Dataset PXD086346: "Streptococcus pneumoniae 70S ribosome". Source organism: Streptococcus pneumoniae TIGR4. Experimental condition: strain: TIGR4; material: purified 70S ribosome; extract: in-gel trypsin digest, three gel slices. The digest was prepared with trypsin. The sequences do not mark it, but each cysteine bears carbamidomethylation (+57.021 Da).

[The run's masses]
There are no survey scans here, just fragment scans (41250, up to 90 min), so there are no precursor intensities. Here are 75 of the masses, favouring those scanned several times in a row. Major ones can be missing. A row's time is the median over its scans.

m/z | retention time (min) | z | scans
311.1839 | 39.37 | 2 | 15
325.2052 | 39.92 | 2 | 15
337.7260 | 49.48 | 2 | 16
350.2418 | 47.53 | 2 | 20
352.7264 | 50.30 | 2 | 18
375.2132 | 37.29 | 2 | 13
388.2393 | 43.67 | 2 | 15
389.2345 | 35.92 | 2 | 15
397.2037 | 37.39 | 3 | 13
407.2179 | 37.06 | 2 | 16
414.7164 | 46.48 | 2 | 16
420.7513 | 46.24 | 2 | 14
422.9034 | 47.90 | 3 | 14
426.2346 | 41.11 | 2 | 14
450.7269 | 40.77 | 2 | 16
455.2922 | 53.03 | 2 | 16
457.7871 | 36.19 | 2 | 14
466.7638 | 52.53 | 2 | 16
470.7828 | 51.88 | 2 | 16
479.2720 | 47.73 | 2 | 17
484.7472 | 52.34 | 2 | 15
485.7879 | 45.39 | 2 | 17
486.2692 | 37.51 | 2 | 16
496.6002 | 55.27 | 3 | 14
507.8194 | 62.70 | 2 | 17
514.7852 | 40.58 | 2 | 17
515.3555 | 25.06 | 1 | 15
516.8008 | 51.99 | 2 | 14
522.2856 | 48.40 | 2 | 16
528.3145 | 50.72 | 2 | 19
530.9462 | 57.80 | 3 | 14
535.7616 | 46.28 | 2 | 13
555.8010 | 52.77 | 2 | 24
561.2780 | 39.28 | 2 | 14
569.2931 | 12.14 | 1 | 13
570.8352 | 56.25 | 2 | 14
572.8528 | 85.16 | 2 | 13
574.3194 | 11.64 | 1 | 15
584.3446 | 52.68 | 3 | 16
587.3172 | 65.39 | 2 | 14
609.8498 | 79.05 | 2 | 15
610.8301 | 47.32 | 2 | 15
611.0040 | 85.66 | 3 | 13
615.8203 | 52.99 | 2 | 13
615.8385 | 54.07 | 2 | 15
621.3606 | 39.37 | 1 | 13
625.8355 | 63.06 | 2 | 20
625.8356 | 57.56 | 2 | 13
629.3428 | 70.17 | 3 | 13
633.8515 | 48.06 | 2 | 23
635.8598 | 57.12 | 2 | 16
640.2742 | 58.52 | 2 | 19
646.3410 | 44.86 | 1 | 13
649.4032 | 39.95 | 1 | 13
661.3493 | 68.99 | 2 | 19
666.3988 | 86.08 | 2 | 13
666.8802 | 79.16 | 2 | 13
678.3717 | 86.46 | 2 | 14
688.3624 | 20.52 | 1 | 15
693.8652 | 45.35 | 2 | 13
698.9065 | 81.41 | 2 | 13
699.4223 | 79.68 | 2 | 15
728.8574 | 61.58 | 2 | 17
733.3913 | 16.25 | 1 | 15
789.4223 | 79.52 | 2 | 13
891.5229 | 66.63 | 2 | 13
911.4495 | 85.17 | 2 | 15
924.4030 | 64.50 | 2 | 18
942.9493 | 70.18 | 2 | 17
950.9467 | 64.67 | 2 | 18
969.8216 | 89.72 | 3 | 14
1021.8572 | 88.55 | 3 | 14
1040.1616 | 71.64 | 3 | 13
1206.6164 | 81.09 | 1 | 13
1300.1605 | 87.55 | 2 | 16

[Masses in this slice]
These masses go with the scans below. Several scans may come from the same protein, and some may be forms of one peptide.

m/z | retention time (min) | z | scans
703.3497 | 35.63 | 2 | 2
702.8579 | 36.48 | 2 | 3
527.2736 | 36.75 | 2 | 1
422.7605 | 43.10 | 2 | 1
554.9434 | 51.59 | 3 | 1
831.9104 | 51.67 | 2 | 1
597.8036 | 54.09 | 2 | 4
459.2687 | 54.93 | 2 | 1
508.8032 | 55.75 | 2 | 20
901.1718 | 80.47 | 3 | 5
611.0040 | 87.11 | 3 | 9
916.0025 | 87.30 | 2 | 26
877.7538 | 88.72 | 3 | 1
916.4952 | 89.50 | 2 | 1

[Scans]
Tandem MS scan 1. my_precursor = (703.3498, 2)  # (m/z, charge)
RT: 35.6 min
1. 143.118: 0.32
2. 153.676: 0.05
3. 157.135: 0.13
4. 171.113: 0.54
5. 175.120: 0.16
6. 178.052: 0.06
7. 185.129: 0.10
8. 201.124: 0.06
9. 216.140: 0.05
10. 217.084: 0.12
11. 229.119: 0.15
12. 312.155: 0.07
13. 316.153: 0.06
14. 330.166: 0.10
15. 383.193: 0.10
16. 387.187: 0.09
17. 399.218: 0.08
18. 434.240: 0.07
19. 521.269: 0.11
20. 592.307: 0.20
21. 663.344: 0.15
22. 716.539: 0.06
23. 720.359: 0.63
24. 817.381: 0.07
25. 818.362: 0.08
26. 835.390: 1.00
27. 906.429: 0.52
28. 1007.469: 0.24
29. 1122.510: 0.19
Candidate: VALDTAN[Deamidated]GAASTSAR (confidence 0.99)
Fragment annotation: 175.120 [y1], 434.240 [y4], 521.269 [y5], 592.307 [y6], 663.344 [y7], 720.359 [y8], 835.390 [y9], 906.429 [y10], 1007.469 [y11], 1122.510 [y12], 171.113 [b2], 399.218 [b4], 817.381 [y9-H2O], 818.362 [y9-NH3], 143.118 [a2], 157.135 [internal AL-CO], 185.129 [internal AL], 201.124 [internal LD-CO], 217.084 [internal DT], 229.119 [internal LD], 312.155 [internal LDT-H2O], 330.166 [internal LDT]

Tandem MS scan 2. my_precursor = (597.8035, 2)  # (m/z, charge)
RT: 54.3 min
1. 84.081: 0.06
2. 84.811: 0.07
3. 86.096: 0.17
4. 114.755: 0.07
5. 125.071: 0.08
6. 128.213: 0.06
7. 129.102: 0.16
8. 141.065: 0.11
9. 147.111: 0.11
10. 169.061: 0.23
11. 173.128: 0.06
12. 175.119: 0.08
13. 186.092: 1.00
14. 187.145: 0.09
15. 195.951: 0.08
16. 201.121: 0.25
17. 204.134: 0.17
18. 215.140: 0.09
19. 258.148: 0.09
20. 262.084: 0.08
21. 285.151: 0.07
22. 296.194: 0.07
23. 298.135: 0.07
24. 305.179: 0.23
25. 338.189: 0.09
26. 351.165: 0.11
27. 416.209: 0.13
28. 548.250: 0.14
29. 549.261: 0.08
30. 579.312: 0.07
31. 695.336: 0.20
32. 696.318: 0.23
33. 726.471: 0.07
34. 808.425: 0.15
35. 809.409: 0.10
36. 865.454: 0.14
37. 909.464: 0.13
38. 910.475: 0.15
Candidate: AN[Deamidated]VTLFDQTGK (confidence 0.95)
Fragment annotation: 147.111 [y1], 204.134 [y2], 305.179 [y3], 695.336 [y6], 808.425 [y7], 909.464 [y8], 129.102 [y1-H2O], 416.209 [y4-NH3], 169.061 [b2-H2O], 258.148 [a3], 84.081 [immonium K-NH3], 86.096 [immonium L/I], 910.475 [y8 13C]

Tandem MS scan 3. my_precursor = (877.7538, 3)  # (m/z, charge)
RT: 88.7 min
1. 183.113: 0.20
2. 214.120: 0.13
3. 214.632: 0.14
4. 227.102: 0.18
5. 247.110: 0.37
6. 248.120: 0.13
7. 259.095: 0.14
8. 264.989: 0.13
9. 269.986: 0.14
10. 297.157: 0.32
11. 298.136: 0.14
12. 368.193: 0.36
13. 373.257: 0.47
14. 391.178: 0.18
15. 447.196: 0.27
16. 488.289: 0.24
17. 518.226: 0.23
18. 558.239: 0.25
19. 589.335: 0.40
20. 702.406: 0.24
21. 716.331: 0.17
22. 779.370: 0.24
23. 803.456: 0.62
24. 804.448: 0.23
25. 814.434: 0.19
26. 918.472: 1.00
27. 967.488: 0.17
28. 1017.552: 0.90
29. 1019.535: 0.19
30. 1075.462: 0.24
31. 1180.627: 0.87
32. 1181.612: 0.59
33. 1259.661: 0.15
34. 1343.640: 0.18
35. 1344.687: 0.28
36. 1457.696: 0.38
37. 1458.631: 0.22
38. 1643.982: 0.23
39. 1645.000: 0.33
Candidate: VM[Oxidation]AEAPTTEEVNYYVDTITDVVR (confidence 0.99)
Fragment annotation: 373.257 [y3], 488.289 [y4], 589.335 [y5], 702.406 [y6], 803.456 [y7], 918.472 [y8], 1017.552 [y9], 1180.627 [y10], 247.110 [b2], 447.196 [b4], 518.226 [b5], 716.331 [b7], 1075.462 [b10], 183.113 [b2-CH4SO], 214.120 [internal VN], 558.239 [internal PTTEE]

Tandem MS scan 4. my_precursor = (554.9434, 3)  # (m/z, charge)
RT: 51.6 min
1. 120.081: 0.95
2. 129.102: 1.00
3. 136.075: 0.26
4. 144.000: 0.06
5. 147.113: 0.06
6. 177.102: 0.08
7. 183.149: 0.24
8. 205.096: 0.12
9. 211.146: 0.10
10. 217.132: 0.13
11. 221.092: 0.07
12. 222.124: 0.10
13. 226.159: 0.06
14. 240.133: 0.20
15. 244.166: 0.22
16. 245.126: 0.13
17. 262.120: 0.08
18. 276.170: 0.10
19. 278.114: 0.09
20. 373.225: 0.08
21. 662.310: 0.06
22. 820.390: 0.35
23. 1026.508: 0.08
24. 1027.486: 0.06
Candidate: FGGYVLSQHETEAPK (confidence 0.90)
Fragment annotation: 147.113 [y1], 244.166 [y2], 205.096 [b2], 262.120 [b3], 129.102 [y1-H2O], 177.102 [a2], 278.114 [internal GGY], 120.081 [immonium F], 136.075 [immonium Y]

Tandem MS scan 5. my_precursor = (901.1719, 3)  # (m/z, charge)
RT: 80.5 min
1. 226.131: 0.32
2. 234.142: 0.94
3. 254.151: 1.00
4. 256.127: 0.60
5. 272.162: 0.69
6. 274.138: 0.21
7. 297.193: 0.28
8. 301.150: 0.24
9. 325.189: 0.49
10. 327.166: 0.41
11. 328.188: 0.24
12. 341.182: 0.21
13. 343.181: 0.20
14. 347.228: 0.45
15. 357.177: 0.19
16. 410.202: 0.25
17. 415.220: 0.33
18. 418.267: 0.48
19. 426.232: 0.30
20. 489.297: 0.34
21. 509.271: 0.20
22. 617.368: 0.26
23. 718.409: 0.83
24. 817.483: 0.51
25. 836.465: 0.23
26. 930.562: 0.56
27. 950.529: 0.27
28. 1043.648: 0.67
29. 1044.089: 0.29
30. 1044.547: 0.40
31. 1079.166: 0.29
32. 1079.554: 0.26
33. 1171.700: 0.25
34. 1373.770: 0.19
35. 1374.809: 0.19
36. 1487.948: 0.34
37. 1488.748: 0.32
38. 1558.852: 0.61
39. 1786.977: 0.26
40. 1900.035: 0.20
Candidate: VATATTASVLDIANSDKLLVTQAAISK (confidence 0.99)
Fragment annotation: 234.142 [y2], 347.228 [y3], 418.267 [y4], 489.297 [y5], 617.368 [y6], 718.409 [y7], 817.483 [y8], 930.562 [y9], 1043.648 [y10], 1558.852 [y15], 1786.977 [y17], 950.529 [y18^2], 272.162 [b3], 254.151 [b3-H2O], 325.189 [b4-H2O], 426.232 [b5-H2O], 256.127 [internal TAT-H2O], 274.138 [internal TAT], 301.150 [internal TQA], 328.188 [internal VLD], 415.220 [internal SVLD]

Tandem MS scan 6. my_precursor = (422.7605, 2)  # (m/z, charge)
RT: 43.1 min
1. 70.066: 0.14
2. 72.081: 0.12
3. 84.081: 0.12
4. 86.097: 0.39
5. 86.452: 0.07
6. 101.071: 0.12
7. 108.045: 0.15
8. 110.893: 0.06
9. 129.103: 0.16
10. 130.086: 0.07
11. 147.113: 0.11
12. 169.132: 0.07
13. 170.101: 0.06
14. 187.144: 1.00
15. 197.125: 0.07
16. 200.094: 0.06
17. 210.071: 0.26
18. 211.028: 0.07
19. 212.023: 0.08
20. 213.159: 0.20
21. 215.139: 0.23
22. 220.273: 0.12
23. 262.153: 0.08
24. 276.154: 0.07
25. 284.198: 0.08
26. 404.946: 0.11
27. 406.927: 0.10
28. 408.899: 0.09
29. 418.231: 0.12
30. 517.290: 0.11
Candidate: TLLVAAEK (confidence 0.99)
Fragment annotation: 147.113 [y1], 276.154 [y2], 418.231 [y4], 517.290 [y5], 215.139 [b2], 129.103 [y1-H2O], 130.086 [y1-NH3], 197.125 [b2-H2O], 187.144 [a2], 213.159 [internal LV], 284.198 [internal LVA], 72.081 [immonium V], 84.081 [immonium K-NH3], 86.097 [immonium L/I]

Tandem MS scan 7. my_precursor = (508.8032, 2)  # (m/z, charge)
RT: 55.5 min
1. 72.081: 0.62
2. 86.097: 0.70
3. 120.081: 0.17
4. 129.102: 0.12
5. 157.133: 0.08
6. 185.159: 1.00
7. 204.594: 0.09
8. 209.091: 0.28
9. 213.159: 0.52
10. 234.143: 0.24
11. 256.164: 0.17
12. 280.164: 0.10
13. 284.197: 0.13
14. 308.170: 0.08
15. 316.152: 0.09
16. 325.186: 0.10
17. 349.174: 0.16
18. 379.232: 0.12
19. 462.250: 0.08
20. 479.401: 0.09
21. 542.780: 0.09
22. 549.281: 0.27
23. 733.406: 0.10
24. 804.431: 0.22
Candidate: VLAALSIDSK (confidence 0.99)
Fragment annotation: 234.143 [y2], 349.174 [y3], 462.250 [y4], 549.281 [y5], 733.406 [y7], 804.431 [y8], 213.159 [b2], 284.197 [b3], 129.102 [y1-H2O], 256.164 [internal LAA], 72.081 [immonium V], 86.097 [immonium L/I]

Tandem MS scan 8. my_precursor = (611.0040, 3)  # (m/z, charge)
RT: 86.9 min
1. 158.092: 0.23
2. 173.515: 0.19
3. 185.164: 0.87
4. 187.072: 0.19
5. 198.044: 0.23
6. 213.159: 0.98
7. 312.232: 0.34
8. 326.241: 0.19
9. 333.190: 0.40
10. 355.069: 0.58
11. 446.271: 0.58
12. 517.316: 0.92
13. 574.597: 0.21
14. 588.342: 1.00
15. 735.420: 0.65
Candidate: VLVILEEGNEFAALSAR (confidence 0.90)
Fragment annotation: 333.190 [y3], 446.271 [y4], 517.316 [y5], 588.342 [y6], 735.420 [y7], 213.159 [b2], 312.232 [b3], 158.092 [y1-NH3], 185.164 [a2], 187.072 [internal EG]

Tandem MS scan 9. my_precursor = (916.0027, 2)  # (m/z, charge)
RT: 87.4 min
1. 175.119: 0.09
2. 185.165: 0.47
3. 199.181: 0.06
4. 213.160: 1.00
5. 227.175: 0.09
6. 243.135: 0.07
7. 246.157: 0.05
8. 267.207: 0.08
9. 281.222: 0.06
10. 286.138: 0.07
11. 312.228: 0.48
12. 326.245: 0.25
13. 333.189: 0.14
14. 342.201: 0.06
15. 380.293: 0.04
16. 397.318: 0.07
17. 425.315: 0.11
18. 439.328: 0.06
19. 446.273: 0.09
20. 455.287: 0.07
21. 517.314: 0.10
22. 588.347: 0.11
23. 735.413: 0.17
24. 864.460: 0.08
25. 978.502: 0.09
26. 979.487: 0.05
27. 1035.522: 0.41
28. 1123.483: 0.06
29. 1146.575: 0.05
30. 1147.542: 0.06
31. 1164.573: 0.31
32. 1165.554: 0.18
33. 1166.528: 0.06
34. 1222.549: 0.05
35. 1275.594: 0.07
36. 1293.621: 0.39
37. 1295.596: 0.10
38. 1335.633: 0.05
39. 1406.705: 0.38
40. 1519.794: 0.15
Same neutral mass as scan 8, in a different charge state. Shared peaks include scan 8's b2, b3, y3, y4, y5, y6 and y7.
Candidate: VLVILEEGNEFAALSAR (confidence 0.99)
Fragment annotation: 175.119 [y1], 246.157 [y2], 333.189 [y3], 446.273 [y4], 517.314 [y5], 588.347 [y6], 735.413 [y7], 864.460 [y8], 978.502 [y9], 1035.522 [y10], 1164.573 [y11], 1293.621 [y12], 1406.705 [y13], 1519.794 [y14], 213.160 [b2], 312.228 [b3], 425.315 [b4], 1147.542 [y11-NH3], 1275.594 [y12-H2O], 185.165 [a2], 397.318 [a4], 199.181 [internal IL-CO], 227.175 [internal IL], 243.135 [internal LE], 326.245 [internal LVI], 439.328 [internal LVIL], 455.287 [internal VILE]

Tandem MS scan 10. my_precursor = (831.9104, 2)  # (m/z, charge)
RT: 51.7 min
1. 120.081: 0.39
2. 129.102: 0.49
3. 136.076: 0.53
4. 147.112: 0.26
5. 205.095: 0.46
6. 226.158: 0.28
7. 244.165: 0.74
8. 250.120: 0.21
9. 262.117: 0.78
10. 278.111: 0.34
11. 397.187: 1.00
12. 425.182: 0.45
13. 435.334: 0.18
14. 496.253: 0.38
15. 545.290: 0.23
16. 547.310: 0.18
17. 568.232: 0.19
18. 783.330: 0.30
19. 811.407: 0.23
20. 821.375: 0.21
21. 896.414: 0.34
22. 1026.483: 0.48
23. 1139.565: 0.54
The same neutral mass as scan 4, in a different charge state and at about the same time. Shared peaks include that scan's b2, b3, y1 and y2.
Candidate: FGGYVLSQHETEAPK (confidence 0.99)
Fragment annotation: 147.112 [y1], 244.165 [y2], 545.290 [y5], 1026.483 [y9], 1139.565 [y10], 205.095 [b2], 262.117 [b3], 425.182 [b4], 129.102 [y1-H2O], 397.187 [a4], 278.111 [internal GGY], 120.081 [immonium F], 136.076 [immonium Y]

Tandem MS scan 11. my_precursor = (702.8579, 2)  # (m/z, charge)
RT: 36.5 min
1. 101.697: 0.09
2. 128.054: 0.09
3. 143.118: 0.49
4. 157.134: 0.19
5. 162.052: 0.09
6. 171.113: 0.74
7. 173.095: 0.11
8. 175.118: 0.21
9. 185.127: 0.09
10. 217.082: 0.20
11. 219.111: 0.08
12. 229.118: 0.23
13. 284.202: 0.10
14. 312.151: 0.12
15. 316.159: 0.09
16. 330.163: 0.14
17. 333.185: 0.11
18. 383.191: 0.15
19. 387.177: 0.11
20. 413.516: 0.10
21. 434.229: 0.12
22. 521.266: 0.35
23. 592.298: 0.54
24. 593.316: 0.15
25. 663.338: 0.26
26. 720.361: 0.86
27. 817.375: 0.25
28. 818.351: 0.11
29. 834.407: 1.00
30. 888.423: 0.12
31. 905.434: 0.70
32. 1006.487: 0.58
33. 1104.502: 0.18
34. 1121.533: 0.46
Against scan 1, this peptide measures about 0.98 Da lighter. The peaks in common include scan 1's b2, y1, y4, y5, y6, y7 and y8. Moved by the same mass: scan 1's y9 to 834.407, y10 to 905.434, y11 to 1006.487, y12 to 1121.533.
Candidate: VALDTANGAASTSAR (confidence 0.99)
Fragment annotation: 175.118 [y1], 333.185 [y3], 434.229 [y4], 521.266 [y5], 592.298 [y6], 663.338 [y7], 720.361 [y8], 834.407 [y9], 905.434 [y10], 1006.487 [y11], 1121.533 [y12], 171.113 [b2], 284.202 [b3], 316.159 [y3-NH3], 817.375 [y9-NH3], 888.423 [y10-NH3], 1104.502 [y12-NH3], 143.118 [a2], 157.134 [internal AL-CO], 185.127 [internal AL], 217.082 [internal DT], 229.118 [internal LD], 312.151 [internal LDT-H2O], 330.163 [internal LDT]

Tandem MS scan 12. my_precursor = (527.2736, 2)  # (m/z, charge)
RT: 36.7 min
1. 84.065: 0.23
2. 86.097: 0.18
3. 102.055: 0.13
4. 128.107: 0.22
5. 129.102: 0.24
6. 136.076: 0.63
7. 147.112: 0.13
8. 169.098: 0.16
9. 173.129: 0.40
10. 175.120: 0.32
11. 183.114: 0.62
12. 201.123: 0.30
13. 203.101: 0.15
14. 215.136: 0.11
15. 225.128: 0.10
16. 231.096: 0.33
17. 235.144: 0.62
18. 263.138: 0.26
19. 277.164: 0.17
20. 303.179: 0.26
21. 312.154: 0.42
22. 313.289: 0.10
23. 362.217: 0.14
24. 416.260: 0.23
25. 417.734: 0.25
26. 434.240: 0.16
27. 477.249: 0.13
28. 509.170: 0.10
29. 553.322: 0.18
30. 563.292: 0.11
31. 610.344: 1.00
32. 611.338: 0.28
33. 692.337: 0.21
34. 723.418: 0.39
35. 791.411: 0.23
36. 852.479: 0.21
Candidate: YVVEEMRK (confidence 0.98)
Fragment annotation: 147.112 [y1], 563.292 [y4], 692.337 [y5], 791.411 [y6], 263.138 [b2], 129.102 [y1-H2O], 235.144 [a2], 102.055 [immonium E], 136.076 [immonium Y]

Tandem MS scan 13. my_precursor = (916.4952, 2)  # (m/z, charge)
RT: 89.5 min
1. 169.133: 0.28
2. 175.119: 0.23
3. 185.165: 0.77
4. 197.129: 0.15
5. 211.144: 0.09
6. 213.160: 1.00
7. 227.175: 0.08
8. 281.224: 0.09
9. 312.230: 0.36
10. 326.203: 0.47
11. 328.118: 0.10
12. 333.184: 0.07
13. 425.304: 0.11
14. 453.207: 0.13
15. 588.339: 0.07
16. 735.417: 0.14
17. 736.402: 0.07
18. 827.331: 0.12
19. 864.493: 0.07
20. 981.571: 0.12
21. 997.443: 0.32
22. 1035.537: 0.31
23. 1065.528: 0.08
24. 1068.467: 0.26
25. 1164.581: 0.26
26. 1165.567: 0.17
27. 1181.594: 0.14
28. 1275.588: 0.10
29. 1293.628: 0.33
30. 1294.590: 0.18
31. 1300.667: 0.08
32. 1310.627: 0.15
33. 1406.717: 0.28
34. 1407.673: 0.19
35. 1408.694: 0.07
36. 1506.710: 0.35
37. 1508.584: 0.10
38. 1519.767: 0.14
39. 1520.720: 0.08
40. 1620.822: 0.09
Candidate: VLVILEEGN[Deamidated]EFAALSAR (confidence 0.30)
Fragment annotation: 175.119 [y1], 333.184 [y3], 588.339 [y6], 735.417 [y7], 1165.567 [y11], 1294.590 [y12], 1407.673 [y13], 213.160 [b2], 312.230 [b3], 425.304 [b4], 185.165 [a2], 227.175 [internal IL]

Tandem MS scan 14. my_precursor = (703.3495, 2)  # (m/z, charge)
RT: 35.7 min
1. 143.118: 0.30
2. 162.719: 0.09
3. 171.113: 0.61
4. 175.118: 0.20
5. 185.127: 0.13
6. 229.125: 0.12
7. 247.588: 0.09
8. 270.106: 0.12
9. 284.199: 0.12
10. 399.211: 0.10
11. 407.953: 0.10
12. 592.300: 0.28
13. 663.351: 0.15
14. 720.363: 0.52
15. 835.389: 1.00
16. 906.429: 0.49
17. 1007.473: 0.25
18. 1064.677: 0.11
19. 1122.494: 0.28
Same precursor as scan 1 and at about the same time. Shared peaks include scan 1's y1, y6, y7, y8, y9, y10, y11 and y12.
Candidate: VALDTAN[Deamidated]GAASTSAR (confidence 0.99)
Fragment annotation: 175.118 [y1], 592.300 [y6], 663.351 [y7], 720.363 [y8], 835.389 [y9], 906.429 [y10], 1007.473 [y11], 1122.494 [y12], 171.113 [b2], 284.199 [b3], 143.118 [a2], 185.127 [internal AL]

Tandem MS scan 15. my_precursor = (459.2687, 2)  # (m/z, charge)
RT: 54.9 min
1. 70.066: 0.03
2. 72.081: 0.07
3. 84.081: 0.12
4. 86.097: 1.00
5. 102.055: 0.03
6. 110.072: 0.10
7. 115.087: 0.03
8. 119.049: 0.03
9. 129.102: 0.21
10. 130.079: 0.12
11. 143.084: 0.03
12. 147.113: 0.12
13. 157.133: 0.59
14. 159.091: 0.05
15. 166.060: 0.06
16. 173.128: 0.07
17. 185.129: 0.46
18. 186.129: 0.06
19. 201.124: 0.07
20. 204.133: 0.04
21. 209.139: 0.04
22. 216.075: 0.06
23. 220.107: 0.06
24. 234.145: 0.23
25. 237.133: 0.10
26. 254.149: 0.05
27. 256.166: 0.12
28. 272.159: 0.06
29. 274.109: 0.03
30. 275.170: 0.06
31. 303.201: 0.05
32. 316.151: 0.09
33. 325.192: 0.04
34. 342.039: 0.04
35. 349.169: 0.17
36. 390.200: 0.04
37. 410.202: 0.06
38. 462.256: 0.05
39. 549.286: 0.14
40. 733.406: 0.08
Relative to scan 7, the neutral mass is about 99.07 Da lighter. The peaks in common include that scan's y2, y3, y4, y5 and y7. Shifted by that mass: that scan's b3 to 185.129 (b2 here).
Candidate: LAALSIDSK (confidence 0.99)
Fragment annotation: 147.113 [y1], 234.145 [y2], 349.169 [y3], 462.256 [y4], 549.286 [y5], 733.406 [y7], 185.129 [b2], 256.166 [b3], 129.102 [y1-H2O], 157.133 [a2], 173.128 [internal LS-CO], 201.124 [internal LS], 254.149 [internal ALS-H2O], 272.159 [internal ALS], 316.151 [internal SID], 84.081 [immonium K-NH3], 86.097 [immonium L/I]

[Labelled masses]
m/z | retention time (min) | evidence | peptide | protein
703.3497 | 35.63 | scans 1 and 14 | VALDTAN[Deamidated]GAASTSAR | glmM
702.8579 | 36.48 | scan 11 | VALDTANGAASTSAR | glmM
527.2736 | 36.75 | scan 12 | YVVEEMRK | glmM
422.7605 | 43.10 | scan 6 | TLLVAAEK | Oxidoreductase, pyridine nucleotide-disulfide, class I (A0A0H2UQW7)
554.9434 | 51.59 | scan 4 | FGGYVLSQHETEAPK | glmM
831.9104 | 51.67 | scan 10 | FGGYVLSQHETEAPK | glmM
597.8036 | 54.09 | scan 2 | AN[Deamidated]VTLFDQTGK | rplD
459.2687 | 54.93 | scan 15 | LAALSIDSK | rplD
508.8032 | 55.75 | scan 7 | VLAALSIDSK | rplD
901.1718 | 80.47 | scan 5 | VATATTASVLDIANSDKLLVTQAAISK | rplD
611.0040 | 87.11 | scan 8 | VLVILEEGNEFAALSAR | rplD
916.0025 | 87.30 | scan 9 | VLVILEEGNEFAALSAR | rplD
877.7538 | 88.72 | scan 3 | VM[Oxidation]AEAPTTEEVNYYVDTITDVVR | glmM
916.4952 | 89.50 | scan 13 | VLVILEEGN[Deamidated]EFAALSAR (only a guess) | rplD, if the peptide is right

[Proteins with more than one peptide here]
- Scans 1, 3, 4, 10, 11, 12 and 14: 4 peptides of Phosphoglucosamine mutase (glmM, Q97PP4). These scans cover residues 29-43, 176-190, 310-317 and 422-444 of its 450 residues.
- Scans 2, 5, 7, 8, 9 and 15: 5 peptides of Large ribosomal subunit protein uL4 (rplD, Q97SV4). These scans cover residues 2-12, 142-168 and 175-201 of its 207 residues. Scan 13 may belong here too.